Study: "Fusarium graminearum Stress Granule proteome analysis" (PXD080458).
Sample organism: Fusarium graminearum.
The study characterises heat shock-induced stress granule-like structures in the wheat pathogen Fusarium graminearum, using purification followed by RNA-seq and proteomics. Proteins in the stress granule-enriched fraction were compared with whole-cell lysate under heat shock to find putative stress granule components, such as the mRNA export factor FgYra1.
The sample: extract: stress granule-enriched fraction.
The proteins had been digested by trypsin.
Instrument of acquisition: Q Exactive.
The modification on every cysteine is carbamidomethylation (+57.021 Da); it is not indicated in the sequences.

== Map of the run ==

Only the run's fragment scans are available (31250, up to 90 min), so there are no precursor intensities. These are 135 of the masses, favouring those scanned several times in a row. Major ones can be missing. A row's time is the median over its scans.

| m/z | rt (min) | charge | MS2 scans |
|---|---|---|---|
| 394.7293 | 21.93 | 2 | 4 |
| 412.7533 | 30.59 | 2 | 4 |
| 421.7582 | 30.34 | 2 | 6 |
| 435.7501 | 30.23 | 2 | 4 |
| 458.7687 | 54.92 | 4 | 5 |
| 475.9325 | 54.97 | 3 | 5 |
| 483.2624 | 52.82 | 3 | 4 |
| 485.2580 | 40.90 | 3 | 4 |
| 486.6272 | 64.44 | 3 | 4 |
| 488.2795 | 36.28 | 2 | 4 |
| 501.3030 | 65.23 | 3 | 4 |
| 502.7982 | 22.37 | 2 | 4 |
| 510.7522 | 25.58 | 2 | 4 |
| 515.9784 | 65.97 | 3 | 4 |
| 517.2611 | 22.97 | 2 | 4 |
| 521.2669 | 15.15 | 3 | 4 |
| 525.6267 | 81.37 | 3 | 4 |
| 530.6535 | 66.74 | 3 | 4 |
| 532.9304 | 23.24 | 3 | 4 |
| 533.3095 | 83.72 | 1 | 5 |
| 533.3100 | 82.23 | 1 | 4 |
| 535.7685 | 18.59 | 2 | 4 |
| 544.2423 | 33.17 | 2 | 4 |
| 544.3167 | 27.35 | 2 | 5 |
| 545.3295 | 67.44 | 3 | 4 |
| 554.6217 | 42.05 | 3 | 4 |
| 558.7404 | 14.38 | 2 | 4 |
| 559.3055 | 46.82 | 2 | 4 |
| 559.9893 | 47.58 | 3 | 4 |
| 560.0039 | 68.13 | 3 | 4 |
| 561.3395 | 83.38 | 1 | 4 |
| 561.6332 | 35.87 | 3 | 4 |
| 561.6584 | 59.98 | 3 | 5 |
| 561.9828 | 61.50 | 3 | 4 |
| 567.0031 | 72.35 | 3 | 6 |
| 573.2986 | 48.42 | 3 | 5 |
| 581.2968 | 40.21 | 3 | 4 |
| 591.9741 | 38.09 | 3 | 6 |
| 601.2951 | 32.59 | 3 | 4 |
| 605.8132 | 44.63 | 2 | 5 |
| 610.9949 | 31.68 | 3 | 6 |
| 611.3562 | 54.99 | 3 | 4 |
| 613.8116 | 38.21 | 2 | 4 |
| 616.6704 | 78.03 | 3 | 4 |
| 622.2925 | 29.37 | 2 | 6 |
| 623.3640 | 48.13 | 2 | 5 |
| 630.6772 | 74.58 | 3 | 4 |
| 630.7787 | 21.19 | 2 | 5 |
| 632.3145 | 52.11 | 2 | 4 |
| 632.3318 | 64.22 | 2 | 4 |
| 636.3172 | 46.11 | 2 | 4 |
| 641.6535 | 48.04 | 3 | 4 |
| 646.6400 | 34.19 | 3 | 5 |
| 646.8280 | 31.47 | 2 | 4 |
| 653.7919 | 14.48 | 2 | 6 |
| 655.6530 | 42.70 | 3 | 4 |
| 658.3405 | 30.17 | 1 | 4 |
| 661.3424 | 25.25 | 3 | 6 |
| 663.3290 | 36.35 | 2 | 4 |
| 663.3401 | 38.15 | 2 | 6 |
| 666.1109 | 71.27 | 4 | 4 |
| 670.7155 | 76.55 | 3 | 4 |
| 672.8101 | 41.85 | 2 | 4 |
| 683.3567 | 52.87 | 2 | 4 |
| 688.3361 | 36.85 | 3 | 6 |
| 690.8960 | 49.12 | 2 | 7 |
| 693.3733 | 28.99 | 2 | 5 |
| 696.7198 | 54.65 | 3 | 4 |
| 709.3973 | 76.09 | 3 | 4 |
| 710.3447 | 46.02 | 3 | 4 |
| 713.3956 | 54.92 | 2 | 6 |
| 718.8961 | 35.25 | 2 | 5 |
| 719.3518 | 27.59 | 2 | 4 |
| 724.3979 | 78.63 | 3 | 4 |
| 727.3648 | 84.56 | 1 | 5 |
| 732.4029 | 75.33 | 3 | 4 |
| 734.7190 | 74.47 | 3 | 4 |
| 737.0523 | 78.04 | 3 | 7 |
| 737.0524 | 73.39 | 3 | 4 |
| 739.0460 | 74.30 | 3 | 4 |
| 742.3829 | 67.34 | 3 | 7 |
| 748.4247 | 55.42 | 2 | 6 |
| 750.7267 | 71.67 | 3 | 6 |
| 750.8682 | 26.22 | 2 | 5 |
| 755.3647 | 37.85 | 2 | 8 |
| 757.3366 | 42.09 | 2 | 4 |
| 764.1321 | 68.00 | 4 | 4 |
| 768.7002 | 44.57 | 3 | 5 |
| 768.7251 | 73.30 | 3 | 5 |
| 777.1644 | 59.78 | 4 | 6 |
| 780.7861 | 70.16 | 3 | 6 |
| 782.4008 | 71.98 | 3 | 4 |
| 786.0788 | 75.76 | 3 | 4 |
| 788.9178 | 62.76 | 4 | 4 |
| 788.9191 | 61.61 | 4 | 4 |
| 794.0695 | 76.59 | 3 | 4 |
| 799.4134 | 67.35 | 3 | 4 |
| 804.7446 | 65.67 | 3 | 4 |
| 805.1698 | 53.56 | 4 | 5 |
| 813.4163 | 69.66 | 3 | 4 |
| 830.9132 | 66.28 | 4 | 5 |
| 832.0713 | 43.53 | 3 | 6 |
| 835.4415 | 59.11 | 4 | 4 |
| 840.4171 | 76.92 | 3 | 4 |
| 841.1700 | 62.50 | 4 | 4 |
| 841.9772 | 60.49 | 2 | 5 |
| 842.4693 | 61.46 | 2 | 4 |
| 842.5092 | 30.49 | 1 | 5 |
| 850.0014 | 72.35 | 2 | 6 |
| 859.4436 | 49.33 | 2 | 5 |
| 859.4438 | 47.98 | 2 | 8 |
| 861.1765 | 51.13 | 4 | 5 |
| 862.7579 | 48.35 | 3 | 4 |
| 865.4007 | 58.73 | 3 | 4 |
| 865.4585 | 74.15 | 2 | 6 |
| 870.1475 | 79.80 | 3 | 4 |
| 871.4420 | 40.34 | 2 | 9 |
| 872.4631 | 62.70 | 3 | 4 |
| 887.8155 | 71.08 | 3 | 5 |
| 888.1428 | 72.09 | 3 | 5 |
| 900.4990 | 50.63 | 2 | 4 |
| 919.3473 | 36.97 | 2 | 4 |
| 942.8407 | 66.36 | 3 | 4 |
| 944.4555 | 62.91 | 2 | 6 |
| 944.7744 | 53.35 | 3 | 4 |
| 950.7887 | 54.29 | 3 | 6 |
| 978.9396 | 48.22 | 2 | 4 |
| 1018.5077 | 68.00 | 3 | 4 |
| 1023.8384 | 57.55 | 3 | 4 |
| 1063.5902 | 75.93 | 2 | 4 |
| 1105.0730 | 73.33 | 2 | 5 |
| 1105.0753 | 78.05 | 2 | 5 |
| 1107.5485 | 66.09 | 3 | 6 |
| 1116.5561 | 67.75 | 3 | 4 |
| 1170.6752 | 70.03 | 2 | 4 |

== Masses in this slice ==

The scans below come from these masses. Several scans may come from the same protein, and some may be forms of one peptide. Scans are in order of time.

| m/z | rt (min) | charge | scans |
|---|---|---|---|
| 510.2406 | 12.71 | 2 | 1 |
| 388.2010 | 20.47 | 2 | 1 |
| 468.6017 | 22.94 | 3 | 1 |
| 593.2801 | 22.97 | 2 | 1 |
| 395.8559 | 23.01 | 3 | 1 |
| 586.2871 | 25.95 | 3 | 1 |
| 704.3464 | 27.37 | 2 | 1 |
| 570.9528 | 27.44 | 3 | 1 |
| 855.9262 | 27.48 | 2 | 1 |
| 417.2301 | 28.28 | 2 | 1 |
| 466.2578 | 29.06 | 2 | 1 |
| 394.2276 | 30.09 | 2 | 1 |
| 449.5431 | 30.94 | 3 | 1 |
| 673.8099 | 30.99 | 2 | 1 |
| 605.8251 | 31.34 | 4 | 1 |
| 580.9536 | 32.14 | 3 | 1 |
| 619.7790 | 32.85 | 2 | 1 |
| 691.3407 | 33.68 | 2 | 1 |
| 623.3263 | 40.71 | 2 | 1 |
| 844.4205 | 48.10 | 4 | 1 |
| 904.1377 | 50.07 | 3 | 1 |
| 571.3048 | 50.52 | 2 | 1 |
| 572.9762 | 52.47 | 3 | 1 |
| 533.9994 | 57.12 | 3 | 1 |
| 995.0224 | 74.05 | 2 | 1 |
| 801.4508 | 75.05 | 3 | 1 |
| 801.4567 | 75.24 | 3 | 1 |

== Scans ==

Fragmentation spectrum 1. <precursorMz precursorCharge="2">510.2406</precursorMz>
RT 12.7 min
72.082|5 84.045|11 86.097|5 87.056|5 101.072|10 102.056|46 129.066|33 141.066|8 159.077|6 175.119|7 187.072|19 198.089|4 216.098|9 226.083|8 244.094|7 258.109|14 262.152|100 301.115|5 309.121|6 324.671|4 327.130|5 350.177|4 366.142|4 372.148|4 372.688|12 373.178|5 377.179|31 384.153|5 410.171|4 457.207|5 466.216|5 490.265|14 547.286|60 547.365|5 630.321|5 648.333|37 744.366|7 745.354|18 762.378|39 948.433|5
Proposed sequence: AGENTGIDSR
Estimated confidence: firm
From: Mitochondrial ATPase complex subunit ATP10 (FUG_LOCUS257866, A0A4U9F8L6, Gibberella zeae)
Matched peaks:
72.082|5(?) 84.045|11(imm. E-H2O) 86.097|5(imm. L/I) 87.056|5(imm. N) 101.072|10(a(2)) 102.056|46(imm. E) 129.066|33(b(2)) 141.066|8(int TG-H2O) 159.077|6(int TG) 175.119|7(y(1)) 187.072|19(int GE) 198.089|4(int NT-H2O) 216.098|9(int NT) 226.083|8(int EN-H2O) 244.094|7(int EN) 258.109|14(b(3)) 262.152|100(y(2)) 301.115|5(int GEN) 309.121|6(?) 324.671|4(y(6)++) 327.130|5(?) 350.177|4(?) 366.142|4(?) 372.148|4(?) 372.688|12(y(7)-H2O++) 373.178|5(y(7)-NH3++) 377.179|31(y(3)) 384.153|5(?) 410.171|4(?) 457.207|5(?) 466.216|5(?) 490.265|14(y(4)) 547.286|60(y(5)) 547.365|5(?) 630.321|5(y(6)-H2O) 648.333|37(y(6)) 744.366|7(y(7)-H2O) 745.354|18(y(7)-NH3) 762.378|39(y(7)) 948.433|5(y(9))

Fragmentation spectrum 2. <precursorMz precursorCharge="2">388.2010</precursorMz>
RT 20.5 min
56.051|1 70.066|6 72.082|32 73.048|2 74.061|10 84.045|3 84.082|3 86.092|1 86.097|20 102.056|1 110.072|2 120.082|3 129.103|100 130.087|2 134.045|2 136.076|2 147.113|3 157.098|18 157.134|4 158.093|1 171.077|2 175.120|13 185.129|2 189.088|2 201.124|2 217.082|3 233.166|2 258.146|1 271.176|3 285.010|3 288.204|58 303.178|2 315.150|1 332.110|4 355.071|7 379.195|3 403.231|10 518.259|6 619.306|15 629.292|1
Proposed sequence: GVTDDIR
Estimated confidence: firm
From: Mitochondrial ATPase complex subunit ATP10 (FUG_LOCUS257866, A0A4U9F8L6, Gibberella zeae)
Matched peaks:
56.051|1(?) 70.066|6(?) 72.082|32(imm. V) 73.048|2(?) 74.061|10(imm. T) 84.045|3(?) 84.082|3(?) 86.092|1(?) 86.097|20(imm. L/I) 102.056|1(?) 110.072|2(?) 120.082|3(?) 129.103|100(a(2)) 130.087|2(?) 134.045|2(?) 136.076|2(?) 147.113|3(?) 157.098|18(b(2)) 157.134|4(?) 158.093|1(y(1)-NH3) 171.077|2(?) 175.120|13(y(1)) 185.129|2(?) 189.088|2(int TD-CO) 201.124|2(int VT) 217.082|3(int TD) 233.166|2(?) 258.146|1(b(3)) 271.176|3(y(2)-NH3) 285.010|3(?) 288.204|58(y(2)) 303.178|2(?) 315.150|1(?) 332.110|4(int TDD) 355.071|7(?) 379.195|3(parent-H2O++) 403.231|10(y(3)) 518.259|6(y(4)) 619.306|15(y(5)) 629.292|1(?)

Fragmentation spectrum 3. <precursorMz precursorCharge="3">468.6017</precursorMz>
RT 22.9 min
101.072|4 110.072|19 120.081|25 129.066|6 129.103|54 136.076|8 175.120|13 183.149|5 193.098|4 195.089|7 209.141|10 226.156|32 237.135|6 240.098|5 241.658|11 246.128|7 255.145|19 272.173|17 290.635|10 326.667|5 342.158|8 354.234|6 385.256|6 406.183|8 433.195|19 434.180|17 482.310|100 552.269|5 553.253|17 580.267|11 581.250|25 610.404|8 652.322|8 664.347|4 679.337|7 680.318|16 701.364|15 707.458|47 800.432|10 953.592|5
Proposed sequence: QQGHFVPKPLPR
Estimated confidence: firm
From: Mitochondrial ATPase complex subunit ATP10 (FUG_LOCUS257866, A0A4U9F8L6, Gibberella zeae)
Matched peaks:
101.072|4(a(1)) 110.072|19(imm. H) 120.081|25(imm. F) 129.066|6(?) 129.103|54(?) 136.076|8(?) 175.120|13(y(1)) 183.149|5(?) 193.098|4(?) 195.089|7(int GH) 209.141|10(?) 226.156|32(int PK) 237.135|6(?) 240.098|5(b(2)-NH3) 241.658|11(y(4)++) 246.128|7(?) 255.145|19(y(2)-NH3) 272.173|17(y(2)) 290.635|10(b(5)-H2O++) 326.667|5(?) 342.158|8(int GHF) 354.234|6(y(6)++) 385.256|6(y(3)) 406.183|8(?) 433.195|19(b(4)-H2O) 434.180|17(b(4)-NH3) 482.310|100(y(4)) 552.269|5(?) 553.253|17(?) 580.267|11(b(5)-H2O) 581.250|25(b(5)-NH3) 610.404|8(y(5)) 652.322|8(?) 664.347|4(?) 679.337|7(b(6)-H2O) 680.318|16(b(6)-NH3) 701.364|15(?) 707.458|47(y(6)) 800.432|10(?) 953.592|5(y(8))

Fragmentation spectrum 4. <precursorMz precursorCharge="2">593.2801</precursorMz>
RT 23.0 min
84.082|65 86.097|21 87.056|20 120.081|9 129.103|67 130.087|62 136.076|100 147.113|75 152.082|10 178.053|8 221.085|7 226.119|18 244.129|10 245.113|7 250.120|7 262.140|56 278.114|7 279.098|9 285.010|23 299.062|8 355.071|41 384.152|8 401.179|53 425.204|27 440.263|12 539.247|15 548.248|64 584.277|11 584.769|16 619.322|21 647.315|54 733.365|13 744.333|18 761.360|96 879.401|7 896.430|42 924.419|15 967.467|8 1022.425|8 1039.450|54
Proposed sequence: REDFVNYDK
Estimated confidence: firm
From: Mitochondrial ATPase complex subunit ATP10 (FUG_LOCUS257866, A0A4U9F8L6, Gibberella zeae)
Matched peaks:
84.082|65(imm. K-NH3) 86.097|21(?) 87.056|20(imm. N) 120.081|9(imm. F) 129.103|67(y(1)-H2O) 130.087|62(y(1)-NH3) 136.076|100(imm. Y) 147.113|75(y(1)) 152.082|10(?) 178.053|8(?) 221.085|7(?) 226.119|18(?) 244.129|10(y(2)-H2O) 245.113|7(y(2)-NH3) 250.120|7(int NY-CO) 262.140|56(y(2)) 278.114|7(int NY) 279.098|9(int YD) 285.010|23(?) 299.062|8(?) 355.071|41(?) 384.152|8(b(3)-NH3) 401.179|53(b(3)) 425.204|27(y(3)) 440.263|12(?) 539.247|15(y(4)) 548.248|64(b(4)) 584.277|11(parent-H2O++) 584.769|16(parent-NH3++) 619.322|21(a(5)) 647.315|54(b(5)) 733.365|13(a(6)) 744.333|18(b(6)-NH3) 761.360|96(b(6)) 879.401|7(?) 896.430|42(a(7)) 924.419|15(b(7)) 967.467|8(?) 1022.425|8(b(8)-NH3) 1039.450|54(b(8))

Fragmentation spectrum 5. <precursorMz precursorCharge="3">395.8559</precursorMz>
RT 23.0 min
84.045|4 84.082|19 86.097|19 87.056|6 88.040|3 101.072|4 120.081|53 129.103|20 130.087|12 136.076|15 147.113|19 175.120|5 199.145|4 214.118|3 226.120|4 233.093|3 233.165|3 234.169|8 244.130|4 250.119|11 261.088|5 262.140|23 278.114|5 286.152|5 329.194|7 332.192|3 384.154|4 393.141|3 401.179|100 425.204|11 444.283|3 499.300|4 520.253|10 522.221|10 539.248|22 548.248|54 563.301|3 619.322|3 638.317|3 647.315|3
Same neutral mass as scan 4, in a different charge state and at about the same time. The peaks in common include that scan's b(3), b(4), b(5), y(1), y(2), y(3) and y(4).
Proposed sequence: REDFVNYDK
Estimated confidence: firm
From: Mitochondrial ATPase complex subunit ATP10 (FUG_LOCUS257866, A0A4U9F8L6, Gibberella zeae)
Matched peaks:
84.045|4(imm. E-H2O) 84.082|19(imm. K-NH3) 86.097|19(?) 87.056|6(imm. N) 88.040|3(imm. D) 101.072|4(?) 120.081|53(imm. F) 129.103|20(y(1)-H2O) 130.087|12(y(1)-NH3) 136.076|15(imm. Y) 147.113|19(y(1)) 175.120|5(?) 199.145|4(?) 214.118|3(int VN) 226.120|4(?) 233.093|3(?) 233.165|3(?) 234.169|8(?) 244.130|4(y(2)-H2O) 250.119|11(int NY-CO) 261.088|5(?) 262.140|23(y(2)) 278.114|5(int NY) 286.152|5(b(2)) 329.194|7(?) 332.192|3(?) 384.154|4(b(3)-NH3) 393.141|3(int NYD) 401.179|100(b(3)) 425.204|11(y(3)) 444.283|3(?) 499.300|4(?) 520.253|10(a(4)) 522.221|10(y(4)-NH3) 539.248|22(y(4)) 548.248|54(b(4)) 563.301|3(?) 619.322|3(a(5)) 638.317|3(y(5)) 647.315|3(b(5))

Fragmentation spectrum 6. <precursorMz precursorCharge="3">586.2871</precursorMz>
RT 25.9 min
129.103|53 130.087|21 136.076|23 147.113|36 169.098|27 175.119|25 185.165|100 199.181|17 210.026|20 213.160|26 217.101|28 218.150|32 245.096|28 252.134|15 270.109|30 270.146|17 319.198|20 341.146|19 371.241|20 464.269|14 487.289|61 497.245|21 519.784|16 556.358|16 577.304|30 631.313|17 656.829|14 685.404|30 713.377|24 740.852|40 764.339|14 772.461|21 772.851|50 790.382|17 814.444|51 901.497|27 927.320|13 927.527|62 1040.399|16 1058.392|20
Proposed sequence: LVDEM(ox)DHEATLPATAK
Estimated confidence: firm
From: Mitochondrial ATPase complex subunit ATP10 (FUG_LOCUS257866, A0A4U9F8L6, Gibberella zeae)
Matched peaks:
129.103|53(y(1)-H2O) 130.087|21(y(1)-NH3) 136.076|23(?) 147.113|36(y(1)) 169.098|27(int PA) 175.119|25(?) 185.165|100(a(2)) 199.181|17(?) 210.026|20(?) 213.160|26(b(2)) 217.101|28(?) 218.150|32(y(2)) 245.096|28(?) 252.134|15(int PAT-H2O) 270.109|30(?) 270.146|17(int PAT) 319.198|20(y(3)) 341.146|19(?) 371.241|20(?) 464.269|14(?) 487.289|61(y(5)) 497.245|21(?) 519.784|16(y(10)++) 556.358|16(?) 577.304|30(?) 631.313|17(?) 656.829|14(?) 685.404|30(?) 713.377|24(?) 740.852|40(y(14)-CH4SO++) 764.339|14(y(14)-NH3++) 772.461|21(y(8)) 772.851|50(y(14)++) 790.382|17(?) 814.444|51(?) 901.497|27(y(9)) 927.320|13(?) 927.527|62(?) 1040.399|16(?) 1058.392|20(?)

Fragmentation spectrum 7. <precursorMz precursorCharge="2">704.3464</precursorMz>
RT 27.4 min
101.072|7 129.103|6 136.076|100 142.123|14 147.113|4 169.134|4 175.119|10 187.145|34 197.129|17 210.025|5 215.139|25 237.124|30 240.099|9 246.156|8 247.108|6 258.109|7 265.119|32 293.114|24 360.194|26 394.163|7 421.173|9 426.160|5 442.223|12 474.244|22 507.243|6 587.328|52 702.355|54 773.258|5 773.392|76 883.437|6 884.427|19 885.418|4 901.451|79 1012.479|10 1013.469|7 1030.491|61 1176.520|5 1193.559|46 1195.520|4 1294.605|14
Proposed sequence: ITYEQADLNNAR
Estimated confidence: firm
From: Chromosome 1, complete genome (FG10647.1, I1S1N7, Gibberella zeae)
Matched peaks:
101.072|7(imm. Q) 129.103|6(?) 136.076|100(imm. Y) 142.123|14(?) 147.113|4(?) 169.134|4(?) 175.119|10(y(1)) 187.145|34(a(2)) 197.129|17(b(2)-H2O) 210.025|5(?) 215.139|25(b(2)) 237.124|30(int TY-CO) 240.099|9(int EQ-H2O) 246.156|8(y(2)) 247.108|6(int TY-H2O) 258.109|7(int EQ) 265.119|32(int TY) 293.114|24(int YE) 360.194|26(?) 394.163|7(int TYE) 421.173|9(int YEQ) 426.160|5(?) 442.223|12(y(8)-H2O++) 474.244|22(y(4)) 507.243|6(b(4)) 587.328|52(y(5)) 702.355|54(y(6)) 773.258|5(?) 773.392|76(y(7)) 883.437|6(y(8)-H2O) 884.427|19(y(8)-NH3) 885.418|4(?) 901.451|79(y(8)) 1012.479|10(y(9)-H2O) 1013.469|7(y(9)-NH3) 1030.491|61(y(9)) 1176.520|5(y(10)-NH3) 1193.559|46(y(10)) 1195.520|4(?) 1294.605|14(y(11))

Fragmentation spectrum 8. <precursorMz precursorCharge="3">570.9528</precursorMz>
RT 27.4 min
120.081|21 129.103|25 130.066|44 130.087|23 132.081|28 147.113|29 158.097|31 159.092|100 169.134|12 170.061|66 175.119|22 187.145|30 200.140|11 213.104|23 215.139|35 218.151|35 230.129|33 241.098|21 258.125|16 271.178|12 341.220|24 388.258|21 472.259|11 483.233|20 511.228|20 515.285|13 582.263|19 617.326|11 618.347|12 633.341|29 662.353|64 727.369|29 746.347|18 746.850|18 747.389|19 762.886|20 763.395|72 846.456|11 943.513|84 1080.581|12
Proposed sequence: WAGSGTAHPVETEGLAK
Estimated confidence: firm
From: Mitochondrial ATPase complex subunit ATP10 (FUG_LOCUS257866, A0A4U9F8L6, Gibberella zeae)
Matched peaks:
120.081|21(?) 129.103|25(y(1)-H2O) 130.066|44(?) 130.087|23(y(1)-NH3) 132.081|28(?) 147.113|29(y(1)) 158.097|31(?) 159.092|100(imm. W) 169.134|12(?) 170.061|66(?) 175.119|22(?) 187.145|30(?) 200.140|11(y(2)-H2O) 213.104|23(?) 215.139|35(?) 218.151|35(y(2)) 230.129|33(a(2)) 241.098|21(?) 258.125|16(b(2)) 271.178|12(?) 341.220|24(?) 388.258|21(y(4)) 472.259|11(y(9)++) 483.233|20(?) 511.228|20(?) 515.285|13(?) 582.263|19(?) 617.326|11(?) 618.347|12(y(6)) 633.341|29(?) 662.353|64(?) 727.369|29(y(15)++) 746.347|18(?) 746.850|18(?) 747.389|19(y(7)) 762.886|20(y(16)++) 763.395|72(?) 846.456|11(y(8)) 943.513|84(y(9)) 1080.581|12(y(10))

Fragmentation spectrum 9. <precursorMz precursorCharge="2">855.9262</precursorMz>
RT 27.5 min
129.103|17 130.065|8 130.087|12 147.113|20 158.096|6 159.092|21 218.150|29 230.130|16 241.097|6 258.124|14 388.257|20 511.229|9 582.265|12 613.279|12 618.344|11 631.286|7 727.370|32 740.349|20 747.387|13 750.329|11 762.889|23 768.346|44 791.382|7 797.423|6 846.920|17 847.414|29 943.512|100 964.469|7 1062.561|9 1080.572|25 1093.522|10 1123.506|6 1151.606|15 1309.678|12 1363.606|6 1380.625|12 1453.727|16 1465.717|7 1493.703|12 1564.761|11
The same neutral mass as scan 8, at another charge and at about the same time. Recurring here: scan 8's y(2), y(4), y(6), y(7), y(9), y(10), y(15)++ and y(16)++.
Proposed sequence: WAGSGTAHPVETEGLAK
Estimated confidence: firm
From: Mitochondrial ATPase complex subunit ATP10 (FUG_LOCUS257866, A0A4U9F8L6, Gibberella zeae)
Matched peaks:
129.103|17(y(1)-H2O) 130.065|8(?) 130.087|12(y(1)-NH3) 147.113|20(y(1)) 158.096|6(?) 159.092|21(imm. W) 218.150|29(y(2)) 230.130|16(a(2)) 241.097|6(?) 258.124|14(b(2)) 388.257|20(y(4)) 511.229|9(?) 582.265|12(?) 613.279|12(b(7)-H2O) 618.344|11(y(6)) 631.286|7(b(7)) 727.370|32(y(15)++) 740.349|20(a(8)) 747.387|13(y(7)) 750.329|11(b(8)-H2O) 762.889|23(y(16)++) 768.346|44(b(8)) 791.382|7(?) 797.423|6(?) 846.920|17(parent-H2O++) 847.414|29(parent-NH3++) 943.512|100(y(9)) 964.469|7(b(10)) 1062.561|9(y(10)-H2O) 1080.572|25(y(10)) 1093.522|10(?) 1123.506|6(?) 1151.606|15(y(11)) 1309.678|12(y(13)) 1363.606|6(?) 1380.625|12(b(14)) 1453.727|16(y(15)) 1465.717|7(a(15)) 1493.703|12(b(15)) 1564.761|11(?)

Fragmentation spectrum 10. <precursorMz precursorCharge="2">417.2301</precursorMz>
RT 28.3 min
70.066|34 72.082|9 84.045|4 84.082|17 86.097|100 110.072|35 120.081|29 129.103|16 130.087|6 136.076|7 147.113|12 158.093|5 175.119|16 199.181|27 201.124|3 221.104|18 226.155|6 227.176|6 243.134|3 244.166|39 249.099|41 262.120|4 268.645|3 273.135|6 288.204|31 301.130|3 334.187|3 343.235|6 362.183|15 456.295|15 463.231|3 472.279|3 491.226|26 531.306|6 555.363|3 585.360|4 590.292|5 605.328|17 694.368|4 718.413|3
Proposed sequence: (pyro)-QHLEVPK
Estimated confidence: firm
From: Mitochondrial ATPase complex subunit ATP10 (FUG_LOCUS257866, A0A4U9F8L6, Gibberella zeae)
Matched peaks:
70.066|34(imm. P) 72.082|9(imm. V) 84.045|4(a(1)) 84.082|17(imm. K-NH3) 86.097|100(imm. L/I) 110.072|35(imm. H) 120.081|29(?) 129.103|16(y(1)-H2O) 130.087|6(y(1)-NH3) 136.076|7(?) 147.113|12(y(1)) 158.093|5(?) 175.119|16(?) 199.181|27(?) 201.124|3(?) 221.104|18(a(2)) 226.155|6(y(2)-H2O) 227.176|6(?) 243.134|3(int LE) 244.166|39(y(2)) 249.099|41(b(2)) 262.120|4(?) 268.645|3(?) 273.135|6(?) 288.204|31(?) 301.130|3(?) 334.187|3(a(3)) 343.235|6(y(3)) 362.183|15(b(3)) 456.295|15(?) 463.231|3(a(4)) 472.279|3(y(4)) 491.226|26(b(4)) 531.306|6(?) 555.363|3(?) 585.360|4(y(5)) 590.292|5(b(5)) 605.328|17(?) 694.368|4(?) 718.413|3(?)

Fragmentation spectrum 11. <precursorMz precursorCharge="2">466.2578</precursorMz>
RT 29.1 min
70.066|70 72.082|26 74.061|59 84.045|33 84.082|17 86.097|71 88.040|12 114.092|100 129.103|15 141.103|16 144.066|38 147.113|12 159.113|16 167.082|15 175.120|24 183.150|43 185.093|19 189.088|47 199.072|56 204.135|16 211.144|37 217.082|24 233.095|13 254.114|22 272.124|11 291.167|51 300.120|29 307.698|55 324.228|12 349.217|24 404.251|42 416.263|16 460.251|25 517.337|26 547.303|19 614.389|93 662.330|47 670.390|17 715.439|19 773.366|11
Proposed sequence: DTTPLLSGK
Estimated confidence: firm
From: Mitochondrial ATPase complex subunit ATP10 (FUG_LOCUS257866, A0A4U9F8L6, Gibberella zeae)
Matched peaks:
70.066|70(imm. P) 72.082|26(?) 74.061|59(imm. T) 84.045|33(?) 84.082|17(imm. K-NH3) 86.097|71(imm. L/I) 88.040|12(a(1)) 114.092|100(?) 129.103|15(y(1)-H2O) 141.103|16(?) 144.066|38(?) 147.113|12(y(1)) 159.113|16(?) 167.082|15(?) 175.120|24(?) 183.150|43(int PL-CO) 185.093|19(?) 189.088|47(a(2)) 199.072|56(b(2)-H2O) 204.135|16(y(2)) 211.144|37(int PL) 217.082|24(b(2)) 233.095|13(?) 254.114|22(?) 272.124|11(?) 291.167|51(y(3)) 300.120|29(b(3)-H2O) 307.698|55(y(6)++) 324.228|12(int PLL) 349.217|24(y(7)-H2O++) 404.251|42(y(4)) 416.263|16(?) 460.251|25(?) 517.337|26(y(5)) 547.303|19(?) 614.389|93(y(6)) 662.330|47(?) 670.390|17(?) 715.439|19(y(7)) 773.366|11(?)

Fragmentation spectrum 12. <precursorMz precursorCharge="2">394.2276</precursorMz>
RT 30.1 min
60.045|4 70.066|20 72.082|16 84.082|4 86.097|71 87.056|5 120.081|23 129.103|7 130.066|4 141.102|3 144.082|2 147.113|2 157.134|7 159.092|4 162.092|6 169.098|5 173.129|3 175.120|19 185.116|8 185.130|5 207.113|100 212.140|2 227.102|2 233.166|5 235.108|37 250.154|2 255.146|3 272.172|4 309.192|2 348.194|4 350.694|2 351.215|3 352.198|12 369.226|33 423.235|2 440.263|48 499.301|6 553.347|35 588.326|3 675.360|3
Proposed sequence: SFIAPPR
Estimated confidence: firm
From: Mitochondrial ATPase complex subunit ATP10 (FUG_LOCUS257866, A0A4U9F8L6, Gibberella zeae)
Matched peaks:
60.045|4(a(1)) 70.066|20(imm. P) 72.082|16(?) 84.082|4(?) 86.097|71(imm. L/I) 87.056|5(?) 120.081|23(imm. F) 129.103|7(?) 130.066|4(?) 141.102|3(int AP-CO) 144.082|2(?) 147.113|2(?) 157.134|7(int IA-CO) 159.092|4(?) 162.092|6(?) 169.098|5(int AP) 173.129|3(?) 175.120|19(y(1)) 185.116|8(?) 185.130|5(int IA) 207.113|100(a(2)) 212.140|2(?) 227.102|2(?) 233.166|5(?) 235.108|37(b(2)) 250.154|2(?) 255.146|3(y(2)-NH3) 272.172|4(y(2)) 309.192|2(?) 348.194|4(b(3)) 350.694|2(?) 351.215|3(y(3)-H2O) 352.198|12(y(3)-NH3) 369.226|33(y(3)) 423.235|2(y(4)-NH3) 440.263|48(y(4)) 499.301|6(?) 553.347|35(y(5)) 588.326|3(?) 675.360|3(?)

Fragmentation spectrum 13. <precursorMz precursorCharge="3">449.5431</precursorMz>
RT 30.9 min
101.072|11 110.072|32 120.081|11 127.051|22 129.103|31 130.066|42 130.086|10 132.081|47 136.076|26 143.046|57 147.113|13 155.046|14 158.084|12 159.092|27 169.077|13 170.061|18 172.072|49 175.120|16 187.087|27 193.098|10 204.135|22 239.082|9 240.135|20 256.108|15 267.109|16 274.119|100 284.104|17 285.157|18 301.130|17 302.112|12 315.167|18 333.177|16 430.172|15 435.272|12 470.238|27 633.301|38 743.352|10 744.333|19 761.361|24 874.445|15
Proposed sequence: DWGNLQYHEGK
Estimated confidence: firm
From: Mitochondrial ATPase complex subunit ATP10 (FUG_LOCUS257866, A0A4U9F8L6, Gibberella zeae)
Matched peaks:
101.072|11(imm. Q) 110.072|32(imm. H) 120.081|11(?) 127.051|22(?) 129.103|31(y(1)-H2O) 130.066|42(?) 130.086|10(y(1)-NH3) 132.081|47(?) 136.076|26(imm. Y) 143.046|57(?) 147.113|13(y(1)) 155.046|14(?) 158.084|12(?) 159.092|27(imm. W) 169.077|13(?) 170.061|18(?) 172.072|49(int GN) 175.120|16(?) 187.087|27(?) 193.098|10(?) 204.135|22(y(2)) 239.082|9(?) 240.135|20(?) 256.108|15(?) 267.109|16(int HE) 274.119|100(a(2)) 284.104|17(b(2)-H2O) 285.157|18(int GNL) 301.130|17(int YH) 302.112|12(b(2)) 315.167|18(y(3)-H2O) 333.177|16(y(3)) 430.172|15(int YHE) 435.272|12(?) 470.238|27(y(4)) 633.301|38(y(5)) 743.352|10(y(6)-H2O) 744.333|19(y(6)-NH3) 761.361|24(y(6)) 874.445|15(y(7))

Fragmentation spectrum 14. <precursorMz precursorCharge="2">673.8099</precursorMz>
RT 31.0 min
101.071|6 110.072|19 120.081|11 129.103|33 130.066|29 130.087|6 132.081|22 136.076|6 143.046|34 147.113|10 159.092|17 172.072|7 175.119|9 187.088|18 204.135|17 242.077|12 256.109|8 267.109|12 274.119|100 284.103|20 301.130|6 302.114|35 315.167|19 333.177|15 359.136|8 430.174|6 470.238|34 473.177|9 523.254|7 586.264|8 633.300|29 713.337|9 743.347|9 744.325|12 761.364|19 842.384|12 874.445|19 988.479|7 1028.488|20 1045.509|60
Same neutral mass as scan 13, at another charge and at about the same time. Recurring here: scan 13's b(2), y(1), y(2), y(3), y(4), y(5), y(6) and y(7).
Proposed sequence: DWGNLQYHEGK
Estimated confidence: firm
From: Mitochondrial ATPase complex subunit ATP10 (FUG_LOCUS257866, A0A4U9F8L6, Gibberella zeae)
Matched peaks:
101.071|6(imm. Q) 110.072|19(imm. H) 120.081|11(?) 129.103|33(y(1)-H2O) 130.066|29(?) 130.087|6(y(1)-NH3) 132.081|22(?) 136.076|6(imm. Y) 143.046|34(?) 147.113|10(y(1)) 159.092|17(imm. W) 172.072|7(int GN) 175.119|9(?) 187.088|18(?) 204.135|17(y(2)) 242.077|12(?) 256.109|8(?) 267.109|12(int HE) 274.119|100(a(2)) 284.103|20(b(2)-H2O) 301.130|6(int YH) 302.114|35(b(2)) 315.167|19(y(3)-H2O) 333.177|15(y(3)) 359.136|8(b(3)) 430.174|6(int YHE) 470.238|34(y(4)) 473.177|9(b(4)) 523.254|7(y(9)++) 586.264|8(b(5)) 633.300|29(y(5)) 713.337|9(?) 743.347|9(y(6)-H2O) 744.325|12(?) 761.364|19(y(6)) 842.384|12(?) 874.445|19(y(7)) 988.479|7(y(8)) 1028.488|20(y(9)-NH3) 1045.509|60(y(9))

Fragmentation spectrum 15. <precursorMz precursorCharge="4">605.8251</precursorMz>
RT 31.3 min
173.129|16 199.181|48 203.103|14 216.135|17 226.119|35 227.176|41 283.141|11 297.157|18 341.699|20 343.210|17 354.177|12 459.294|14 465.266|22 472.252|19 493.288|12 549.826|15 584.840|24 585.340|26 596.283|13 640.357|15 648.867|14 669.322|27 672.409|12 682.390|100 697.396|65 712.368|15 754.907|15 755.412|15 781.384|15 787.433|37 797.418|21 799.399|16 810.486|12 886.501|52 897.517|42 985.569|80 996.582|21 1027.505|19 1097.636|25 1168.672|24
Proposed sequence: TEKPGAGASLDPQATVSKPIEAPR
Estimated confidence: firm
From: Mitochondrial ATPase complex subunit ATP10 (FUG_LOCUS257866, A0A4U9F8L6, Gibberella zeae)
Matched peaks:
173.129|16(?) 199.181|48(?) 203.103|14(a(2)) 216.135|17(int SK) 226.119|35(int PQ) 227.176|41(?) 283.141|11(int PGAG) 297.157|18(int PQA) 341.699|20(y(6)++) 343.210|17(y(3)) 354.177|12(int PGAGA) 459.294|14(?) 465.266|22(y(13)+++) 472.252|19(y(4)) 493.288|12(?) 549.826|15(?) 584.840|24(y(11)++) 585.340|26(y(5)) 596.283|13(?) 640.357|15(y(12)-NH3++) 648.867|14(y(12)++) 669.322|27(?) 672.409|12(?) 682.390|100(y(6)) 697.396|65(y(13)++) 712.368|15(b(8)) 754.907|15(y(14)++) 755.412|15(y(14)++ isotope) 781.384|15(b(9)-H2O) 787.433|37(?) 797.418|21(?) 799.399|16(b(9)) 810.486|12(y(7)) 886.501|52(?) 897.517|42(y(8)) 985.569|80(?) 996.582|21(y(9)) 1027.505|19(b(11)) 1097.636|25(y(10)) 1168.672|24(y(11))

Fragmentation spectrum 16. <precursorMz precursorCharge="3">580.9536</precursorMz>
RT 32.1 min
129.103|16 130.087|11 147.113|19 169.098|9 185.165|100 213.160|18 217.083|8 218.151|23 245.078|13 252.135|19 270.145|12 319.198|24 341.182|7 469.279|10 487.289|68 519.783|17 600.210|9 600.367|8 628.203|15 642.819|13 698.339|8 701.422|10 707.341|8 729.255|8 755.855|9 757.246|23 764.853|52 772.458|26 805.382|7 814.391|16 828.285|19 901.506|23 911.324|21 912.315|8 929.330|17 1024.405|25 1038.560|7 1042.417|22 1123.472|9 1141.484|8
Against scan 6, the neutral mass is about 16.00 Da lighter. Shared peaks include scan 6's b(2), y(1), y(2), y(3), y(5), y(8), y(9) and y(10)++. Shifted by that mass, divided by the ion's charge: scan 6's y(14)++ to 764.853.
Proposed sequence: LVDEMDHEATLPATAK
Estimated confidence: firm
From: Mitochondrial ATPase complex subunit ATP10 (FUG_LOCUS257866, A0A4U9F8L6, Gibberella zeae)
Matched peaks:
129.103|16(y(1)-H2O) 130.087|11(y(1)-NH3) 147.113|19(y(1)) 169.098|9(int PA) 185.165|100(a(2)) 213.160|18(b(2)) 217.083|8(int DE-CO) 218.151|23(y(2)) 245.078|13(int DE) 252.135|19(int PAT-H2O) 270.145|12(int PAT) 319.198|24(y(3)) 341.182|7(int PATA) 469.279|10(y(5)-H2O) 487.289|68(y(5)) 519.783|17(y(10)++) 600.210|9(?) 600.367|8(y(6)) 628.203|15(?) 642.819|13(y(12)++) 698.339|8(y(13)-H2O++) 701.422|10(y(7)) 707.341|8(y(13)++) 729.255|8(?) 755.855|9(y(14)-H2O++) 757.246|23(?) 764.853|52(y(14)++) 772.458|26(y(8)) 805.382|7(y(15)-H2O++) 814.391|16(y(15)++) 828.285|19(?) 901.506|23(y(9)) 911.324|21(?) 912.315|8(?) 929.330|17(?) 1024.405|25(?) 1038.560|7(y(10)) 1042.417|22(?) 1123.472|9(b(10)-H2O) 1141.484|8(b(10))

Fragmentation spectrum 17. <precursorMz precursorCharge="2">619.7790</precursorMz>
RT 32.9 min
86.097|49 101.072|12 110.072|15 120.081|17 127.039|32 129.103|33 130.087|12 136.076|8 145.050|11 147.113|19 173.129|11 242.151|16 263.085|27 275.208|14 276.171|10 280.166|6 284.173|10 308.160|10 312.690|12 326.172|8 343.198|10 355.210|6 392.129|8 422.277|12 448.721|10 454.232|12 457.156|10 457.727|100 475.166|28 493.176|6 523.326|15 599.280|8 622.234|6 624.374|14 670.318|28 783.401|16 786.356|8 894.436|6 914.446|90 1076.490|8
Proposed sequence: not identified

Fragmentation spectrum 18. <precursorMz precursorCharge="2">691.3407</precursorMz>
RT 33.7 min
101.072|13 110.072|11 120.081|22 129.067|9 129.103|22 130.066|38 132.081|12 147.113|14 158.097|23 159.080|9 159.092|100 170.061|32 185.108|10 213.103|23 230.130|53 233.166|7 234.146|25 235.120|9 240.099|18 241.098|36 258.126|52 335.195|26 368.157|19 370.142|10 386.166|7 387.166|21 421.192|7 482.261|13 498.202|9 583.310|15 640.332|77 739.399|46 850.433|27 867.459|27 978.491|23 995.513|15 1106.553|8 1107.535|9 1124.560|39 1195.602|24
Proposed sequence: WAEQQVGTFTSK
Estimated confidence: firm
From: Mitochondrial ATPase complex subunit ATP10 (FUG_LOCUS257866, A0A4U9F8L6, Gibberella zeae)
Matched peaks:
101.072|13(imm. Q) 110.072|11(?) 120.081|22(imm. F) 129.067|9(?) 129.103|22(y(1)-H2O) 130.066|38(?) 132.081|12(?) 147.113|14(y(1)) 158.097|23(?) 159.080|9(?) 159.092|100(imm. W) 170.061|32(?) 185.108|10(?) 213.103|23(?) 230.130|53(a(2)) 233.166|7(?) 234.146|25(y(2)) 235.120|9(?) 240.099|18(?) 241.098|36(?) 258.126|52(b(2)) 335.195|26(y(3)) 368.157|19(int EQQ-H2O) 370.142|10(?) 386.166|7(int EQQ) 387.166|21(b(3)) 421.192|7(?) 482.261|13(y(4)) 498.202|9(b(4)-NH3) 583.310|15(y(5)) 640.332|77(y(6)) 739.399|46(y(7)) 850.433|27(y(8)-NH3) 867.459|27(y(8)) 978.491|23(y(9)-NH3) 995.513|15(y(9)) 1106.553|8(y(10)-H2O) 1107.535|9(y(10)-NH3) 1124.560|39(y(10)) 1195.602|24(y(11))

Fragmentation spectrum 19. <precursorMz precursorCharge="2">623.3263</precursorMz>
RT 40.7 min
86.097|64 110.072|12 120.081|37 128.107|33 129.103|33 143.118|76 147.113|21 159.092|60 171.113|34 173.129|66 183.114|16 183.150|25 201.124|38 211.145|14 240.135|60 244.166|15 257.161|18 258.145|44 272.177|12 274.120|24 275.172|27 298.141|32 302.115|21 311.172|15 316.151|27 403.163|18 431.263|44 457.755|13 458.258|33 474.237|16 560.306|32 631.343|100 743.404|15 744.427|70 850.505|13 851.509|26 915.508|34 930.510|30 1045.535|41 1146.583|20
Proposed sequence: VTDWLAEGVQK
Estimated confidence: firm
From: Chromosome 1, complete genome (FG10647.1, I1S1N7, Gibberella zeae)
Matched peaks:
86.097|64(imm. L/I) 110.072|12(?) 120.081|37(?) 128.107|33(?) 129.103|33(y(1)-H2O) 143.118|76(?) 147.113|21(y(1)) 159.092|60(imm. W) 171.113|34(?) 173.129|66(a(2)) 183.114|16(b(2)-H2O) 183.150|25(?) 201.124|38(b(2)) 211.145|14(?) 240.135|60(?) 244.166|15(?) 257.161|18(y(2)-H2O) 258.145|44(y(2)-NH3) 272.177|12(?) 274.120|24(int DW-CO) 275.172|27(y(2)) 298.141|32(b(3)-H2O) 302.115|21(int DW) 311.172|15(?) 316.151|27(b(3)) 403.163|18(int TDW) 431.263|44(y(4)) 457.755|13(?) 458.258|33(?) 474.237|16(?) 560.306|32(y(5)) 631.343|100(y(6)) 743.404|15(?) 744.427|70(y(7)) 850.505|13(?) 851.509|26(?) 915.508|34(?) 930.510|30(y(8)) 1045.535|41(y(9)) 1146.583|20(y(10))

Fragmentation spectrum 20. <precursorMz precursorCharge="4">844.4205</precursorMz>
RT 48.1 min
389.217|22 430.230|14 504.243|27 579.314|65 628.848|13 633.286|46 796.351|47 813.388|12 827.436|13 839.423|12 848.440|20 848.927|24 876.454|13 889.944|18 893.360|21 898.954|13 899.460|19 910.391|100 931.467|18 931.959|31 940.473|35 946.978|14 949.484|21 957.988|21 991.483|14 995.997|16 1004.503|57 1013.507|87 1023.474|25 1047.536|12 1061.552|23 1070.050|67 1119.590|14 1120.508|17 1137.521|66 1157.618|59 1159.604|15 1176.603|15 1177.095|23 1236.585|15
Proposed sequence: EENPVLHQVLAQHAETTQLVNINYEDNAGK
Estimated confidence: good
From: Mitochondrial ATPase complex subunit ATP10 (FUG_LOCUS257866, A0A4U9F8L6, Gibberella zeae)
Matched peaks:
389.217|22(y(4)) 430.230|14(?) 504.243|27(y(5)) 579.314|65(?) 628.848|13(?) 633.286|46(y(6)) 796.351|47(y(7)) 813.388|12(?) 827.436|13(?) 839.423|12(b(15)-H2O++) 848.440|20(b(15)++) 848.927|24(?) 876.454|13(?) 889.944|18(b(16)-H2O++) 893.360|21(y(8)-NH3) 898.954|13(b(16)++) 899.460|19(b(16)++ isotope) 910.391|100(y(8)) 931.467|18(y(17)-H2O++) 931.959|31(y(17)-NH3++) 940.473|35(?) 946.978|14(?) 949.484|21(b(17)++) 957.988|21(?) 991.483|14(?) 995.997|16(?) 1004.503|57(b(18)-H2O++) 1013.507|87(b(18)++) 1023.474|25(y(9)) 1047.536|12(?) 1061.552|23(?) 1070.050|67(b(19)++) 1119.590|14(b(20)++) 1120.508|17(y(10)-NH3) 1137.521|66(y(10)) 1157.618|59(?) 1159.604|15(b(10)) 1176.603|15(b(21)++) 1177.095|23(b(21)++ isotope) 1236.585|15(y(11))

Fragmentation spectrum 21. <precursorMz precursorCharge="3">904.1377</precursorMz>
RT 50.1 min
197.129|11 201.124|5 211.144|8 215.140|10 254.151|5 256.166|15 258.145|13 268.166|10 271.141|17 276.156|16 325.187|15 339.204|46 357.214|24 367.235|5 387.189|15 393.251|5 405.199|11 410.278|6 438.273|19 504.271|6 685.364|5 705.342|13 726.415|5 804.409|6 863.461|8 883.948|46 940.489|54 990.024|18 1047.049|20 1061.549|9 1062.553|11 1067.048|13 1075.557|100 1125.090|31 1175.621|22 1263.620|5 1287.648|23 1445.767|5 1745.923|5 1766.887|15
Proposed sequence: unassigned

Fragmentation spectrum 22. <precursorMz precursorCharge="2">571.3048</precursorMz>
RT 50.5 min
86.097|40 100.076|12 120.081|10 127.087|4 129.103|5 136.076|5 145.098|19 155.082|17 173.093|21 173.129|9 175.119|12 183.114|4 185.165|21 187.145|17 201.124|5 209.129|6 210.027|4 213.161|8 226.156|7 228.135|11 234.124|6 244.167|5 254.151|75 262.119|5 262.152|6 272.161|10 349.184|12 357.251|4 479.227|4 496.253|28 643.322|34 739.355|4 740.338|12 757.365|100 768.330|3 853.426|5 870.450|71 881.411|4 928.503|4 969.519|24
Proposed sequence: ATVINFFSSR
Estimated confidence: firm
From: Mitochondrial ATPase complex subunit ATP10 (FUG_LOCUS257866, A0A4U9F8L6, Gibberella zeae)
Matched peaks:
86.097|40(imm. L/I) 100.076|12(?) 120.081|10(imm. F) 127.087|4(?) 129.103|5(?) 136.076|5(?) 145.098|19(a(2)) 155.082|17(b(2)-H2O) 173.093|21(b(2)) 173.129|9(int TV-CO) 175.119|12(y(1)) 183.114|4(int TV-H2O) 185.165|21(int VI-CO) 187.145|17(?) 201.124|5(int TV) 209.129|6(?) 210.027|4(?) 213.161|8(int VI) 226.156|7(?) 228.135|11(int IN) 234.124|6(int NF-CO) 244.167|5(a(3)) 254.151|75(b(3)-H2O) 262.119|5(int NF) 262.152|6(y(2)) 272.161|10(b(3)) 349.184|12(y(3)) 357.251|4(?) 479.227|4(y(4)-NH3) 496.253|28(y(4)) 643.322|34(y(5)) 739.355|4(y(6)-H2O) 740.338|12(y(6)-NH3) 757.365|100(y(6)) 768.330|3(?) 853.426|5(y(7)-NH3) 870.450|71(y(7)) 881.411|4(?) 928.503|4(?) 969.519|24(y(8))

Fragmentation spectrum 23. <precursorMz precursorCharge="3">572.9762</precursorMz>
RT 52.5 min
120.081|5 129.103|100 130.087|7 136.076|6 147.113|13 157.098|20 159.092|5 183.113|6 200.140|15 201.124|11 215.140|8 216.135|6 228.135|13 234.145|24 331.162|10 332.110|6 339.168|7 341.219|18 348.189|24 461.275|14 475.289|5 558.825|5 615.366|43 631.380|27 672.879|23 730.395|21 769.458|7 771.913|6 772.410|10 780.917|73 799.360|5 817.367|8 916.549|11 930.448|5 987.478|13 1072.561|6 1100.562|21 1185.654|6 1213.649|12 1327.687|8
Proposed sequence: GVTDDIRESIGLLNSK
Estimated confidence: firm
From: Mitochondrial ATPase complex subunit ATP10 (FUG_LOCUS257866, A0A4U9F8L6, Gibberella zeae)
Matched peaks:
120.081|5(?) 129.103|100(a(2)) 130.087|7(y(1)-NH3) 136.076|6(?) 147.113|13(y(1)) 157.098|20(b(2)) 159.092|5(?) 183.113|6(int VT-H2O) 200.140|15(int LN-CO) 201.124|11(int VT) 215.140|8(?) 216.135|6(y(2)-H2O) 228.135|13(int LN) 234.145|24(y(2)) 331.162|10(y(3)-NH3) 332.110|6(int TDD) 339.168|7(?) 341.219|18(int LLN) 348.189|24(y(3)) 461.275|14(y(4)) 475.289|5(?) 558.825|5(y(10)++) 615.366|43(y(11)++) 631.380|27(y(6)) 672.879|23(y(12)++) 730.395|21(y(13)++) 769.458|7(?) 771.913|6(y(14)-H2O++) 772.410|10(y(14)-NH3++) 780.917|73(y(14)++) 799.360|5(?) 817.367|8(?) 916.549|11(?) 930.448|5(?) 987.478|13(?) 1072.561|6(?) 1100.562|21(?) 1185.654|6(?) 1213.649|12(?) 1327.687|8(?)

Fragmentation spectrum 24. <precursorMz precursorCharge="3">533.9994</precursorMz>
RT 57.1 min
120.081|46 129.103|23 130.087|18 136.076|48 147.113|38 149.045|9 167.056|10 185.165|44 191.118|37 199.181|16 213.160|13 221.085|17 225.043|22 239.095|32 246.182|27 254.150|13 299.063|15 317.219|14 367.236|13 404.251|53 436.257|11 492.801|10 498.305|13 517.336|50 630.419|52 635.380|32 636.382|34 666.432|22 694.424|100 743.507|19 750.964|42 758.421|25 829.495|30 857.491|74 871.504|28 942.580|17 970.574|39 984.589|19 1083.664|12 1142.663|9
Proposed sequence: VLERPVYLLISAVK
Estimated confidence: firm
From: Chromosome 1, complete genome (FG10647.1, I1S1N7, Gibberella zeae)
Matched peaks:
120.081|46(?) 129.103|23(y(1)-H2O) 130.087|18(y(1)-NH3) 136.076|48(imm. Y) 147.113|38(y(1)) 149.045|9(?) 167.056|10(?) 185.165|44(a(2)) 191.118|37(?) 199.181|16(?) 213.160|13(b(2)) 221.085|17(?) 225.043|22(?) 239.095|32(?) 246.182|27(y(2)) 254.150|13(?) 299.063|15(?) 317.219|14(y(3)) 367.236|13(?) 404.251|53(y(4)) 436.257|11(?) 492.801|10(?) 498.305|13(b(4)) 517.336|50(y(5)) 630.419|52(y(6)) 635.380|32(?) 636.382|34(?) 666.432|22(a(6)) 694.424|100(b(6)) 743.507|19(y(7)) 750.964|42(y(13)++) 758.421|25(?) 829.495|30(a(7)) 857.491|74(b(7)) 871.504|28(?) 942.580|17(a(8)) 970.574|39(b(8)) 984.589|19(?) 1083.664|12(b(9)) 1142.663|9(?)

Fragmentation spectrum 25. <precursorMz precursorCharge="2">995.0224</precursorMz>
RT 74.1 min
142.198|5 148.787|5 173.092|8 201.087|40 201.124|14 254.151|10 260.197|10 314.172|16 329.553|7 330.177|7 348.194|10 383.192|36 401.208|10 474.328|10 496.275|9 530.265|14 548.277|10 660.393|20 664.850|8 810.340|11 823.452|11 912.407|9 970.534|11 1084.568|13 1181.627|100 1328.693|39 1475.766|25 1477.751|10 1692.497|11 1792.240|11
Proposed sequence: AELSLFFPNFYGETLLK
Estimated confidence: firm
From: Mitochondrial ATPase complex subunit ATP10 (FUG_LOCUS257866, A0A4U9F8L6, Gibberella zeae)
Matched peaks:
142.198|5(?) 148.787|5(?) 173.092|8(a(2)) 201.087|40(b(2)) 201.124|14(int LS) 254.151|10(?) 260.197|10(y(2)) 314.172|16(b(3)) 329.553|7(?) 330.177|7(?) 348.194|10(int SLF) 383.192|36(b(4)-H2O) 401.208|10(b(4)) 474.328|10(y(4)) 496.275|9(b(5)-H2O) 530.265|14(?) 548.277|10(?) 660.393|20(y(6)) 664.850|8(y(11)++) 810.340|11(?) 823.452|11(y(7)) 912.407|9(?) 970.534|11(y(8)) 1084.568|13(y(9)) 1181.627|100(y(10)) 1328.693|39(y(11)) 1475.766|25(y(12)) 1477.751|10(?) 1692.497|11(?) 1792.240|11(?)

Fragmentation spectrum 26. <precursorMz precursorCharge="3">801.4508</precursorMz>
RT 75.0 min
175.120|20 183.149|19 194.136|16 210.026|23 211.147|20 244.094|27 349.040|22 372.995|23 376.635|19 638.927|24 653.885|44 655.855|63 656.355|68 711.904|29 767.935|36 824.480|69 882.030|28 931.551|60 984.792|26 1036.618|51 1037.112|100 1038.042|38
Proposed sequence: DGASPLTLLIDNLEQPARPILR
Estimated confidence: good
From: Elongator complex protein 5 (FUG_LOCUS337040, A0A2H3HL97, Gibberella zeae)
Matched peaks:
175.120|20(y(1)) 183.149|19(?) 194.136|16(?) 210.026|23(?) 211.147|20(?) 244.094|27(b(3)) 349.040|22(?) 372.995|23(?) 376.635|19(?) 638.927|24(?) 653.885|44(y(11)++) 655.855|63(?) 656.355|68(?) 711.904|29(?) 767.935|36(y(13)++) 824.480|69(y(14)++) 882.030|28(?) 931.551|60(y(16)++) 984.792|26(?) 1036.618|51(y(18)++) 1037.112|100(y(18)++ isotope) 1038.042|38(?)

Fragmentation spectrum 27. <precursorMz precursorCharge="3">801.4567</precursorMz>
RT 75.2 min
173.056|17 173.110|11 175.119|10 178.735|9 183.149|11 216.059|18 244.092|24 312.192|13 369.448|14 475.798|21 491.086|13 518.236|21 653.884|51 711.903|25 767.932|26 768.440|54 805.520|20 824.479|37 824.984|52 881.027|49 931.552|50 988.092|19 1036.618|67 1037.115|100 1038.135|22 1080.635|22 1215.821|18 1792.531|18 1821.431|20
Same precursor as scan 26 and at about the same time. Shared peaks include that scan's b(3), y(1), y(11)++, y(13)++, y(14)++, y(16)++ and y(18)++.
Proposed sequence: DGASPLTLLIDNLEQPARPILR
Estimated confidence: good
From: Elongator complex protein 5 (FUG_LOCUS337040, A0A2H3HL97, Gibberella zeae)
Matched peaks:
173.056|17(b(2)) 173.110|11(?) 175.119|10(y(1)) 178.735|9(?) 183.149|11(?) 216.059|18(?) 244.092|24(b(3)) 312.192|13(int PLT) 369.448|14(?) 475.798|21(y(8)++) 491.086|13(?) 518.236|21(?) 653.884|51(y(11)++) 711.903|25(?) 767.932|26(y(13)++) 768.440|54(?) 805.520|20(y(7)-NH3) 824.479|37(y(14)++) 824.984|52(y(14)++ isotope) 881.027|49(y(15)++) 931.552|50(y(16)++) 988.092|19(y(17)++) 1036.618|67(y(18)++) 1037.115|100(y(18)++ isotope) 1038.135|22(?) 1080.635|22(?) 1215.821|18(?) 1792.531|18(?) 1821.431|20(?)

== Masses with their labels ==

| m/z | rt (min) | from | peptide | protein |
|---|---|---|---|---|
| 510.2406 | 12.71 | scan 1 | AGENTGIDSR | Mitochondrial ATPase complex subunit ATP10 (A0A4U9F8L6) |
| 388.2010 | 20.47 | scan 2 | GVTDDIR | Mitochondrial ATPase complex subunit ATP10 (A0A4U9F8L6) |
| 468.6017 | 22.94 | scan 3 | QQGHFVPKPLPR | Mitochondrial ATPase complex subunit ATP10 (A0A4U9F8L6) |
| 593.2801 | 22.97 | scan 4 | REDFVNYDK | Mitochondrial ATPase complex subunit ATP10 (A0A4U9F8L6) |
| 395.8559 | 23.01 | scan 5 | REDFVNYDK | Mitochondrial ATPase complex subunit ATP10 (A0A4U9F8L6) |
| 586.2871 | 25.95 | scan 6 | LVDEM(ox)DHEATLPATAK | Mitochondrial ATPase complex subunit ATP10 (A0A4U9F8L6) |
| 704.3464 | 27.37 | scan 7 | ITYEQADLNNAR | Chromosome 1, complete genome (I1S1N7) |
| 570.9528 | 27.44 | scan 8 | WAGSGTAHPVETEGLAK | Mitochondrial ATPase complex subunit ATP10 (A0A4U9F8L6) |
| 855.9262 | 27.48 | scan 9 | WAGSGTAHPVETEGLAK | Mitochondrial ATPase complex subunit ATP10 (A0A4U9F8L6) |
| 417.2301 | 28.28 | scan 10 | (pyro)-QHLEVPK | Mitochondrial ATPase complex subunit ATP10 (A0A4U9F8L6) |
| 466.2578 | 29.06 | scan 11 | DTTPLLSGK | Mitochondrial ATPase complex subunit ATP10 (A0A4U9F8L6) |
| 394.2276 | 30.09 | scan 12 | SFIAPPR | Mitochondrial ATPase complex subunit ATP10 (A0A4U9F8L6) |
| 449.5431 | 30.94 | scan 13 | DWGNLQYHEGK | Mitochondrial ATPase complex subunit ATP10 (A0A4U9F8L6) |
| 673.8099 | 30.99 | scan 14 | DWGNLQYHEGK | Mitochondrial ATPase complex subunit ATP10 (A0A4U9F8L6) |
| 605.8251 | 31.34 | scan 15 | TEKPGAGASLDPQATVSKPIEAPR | Mitochondrial ATPase complex subunit ATP10 (A0A4U9F8L6) |
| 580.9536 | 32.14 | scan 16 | LVDEMDHEATLPATAK | Mitochondrial ATPase complex subunit ATP10 (A0A4U9F8L6) |
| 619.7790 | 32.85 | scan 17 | unlabelled | - |
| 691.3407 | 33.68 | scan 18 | WAEQQVGTFTSK | Mitochondrial ATPase complex subunit ATP10 (A0A4U9F8L6) |
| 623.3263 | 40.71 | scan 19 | VTDWLAEGVQK | Chromosome 1, complete genome (I1S1N7) |
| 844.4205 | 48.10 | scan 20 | EENPVLHQVLAQHAETTQLVNINYEDNAGK | Mitochondrial ATPase complex subunit ATP10 (A0A4U9F8L6) |
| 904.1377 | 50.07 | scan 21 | unlabelled | - |
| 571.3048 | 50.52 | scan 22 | ATVINFFSSR | Mitochondrial ATPase complex subunit ATP10 (A0A4U9F8L6) |
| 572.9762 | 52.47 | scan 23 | GVTDDIRESIGLLNSK | Mitochondrial ATPase complex subunit ATP10 (A0A4U9F8L6) |
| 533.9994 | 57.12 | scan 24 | VLERPVYLLISAVK | Chromosome 1, complete genome (I1S1N7) |
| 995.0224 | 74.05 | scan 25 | AELSLFFPNFYGETLLK | Mitochondrial ATPase complex subunit ATP10 (A0A4U9F8L6) |
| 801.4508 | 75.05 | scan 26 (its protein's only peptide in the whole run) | DGASPLTLLIDNLEQPARPILR | Elongator complex protein 5 (A0A2H3HL97) (rests on one peptide) |
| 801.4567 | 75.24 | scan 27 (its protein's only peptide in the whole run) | DGASPLTLLIDNLEQPARPILR | Elongator complex protein 5 (A0A2H3HL97) (rests on one peptide) |

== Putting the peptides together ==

- Scans 1, 2, 3, 4, 5, 6, 8, 9, 10, 11, 12, 13, 14, 15, 16, 18, 20, 22, 23 and 25: 16 peptides of Mitochondrial ATPase complex subunit ATP10 (FUG_LOCUS257866, A0A4U9F8L6, Gibberella zeae). These scans cover residues 40-63, 69-80, 90-99, 105-113, 132-149, 153-169, 176-236, 265-280, 295-311, 316-331 and 338-344 of its 346 residues.
- Scans 7, 19 and 24: 3 peptides of Chromosome 1, complete genome (FG10647.1, I1S1N7, Gibberella zeae). These scans cover residues 90-101, 182-192 and 232-245 of its 246 residues.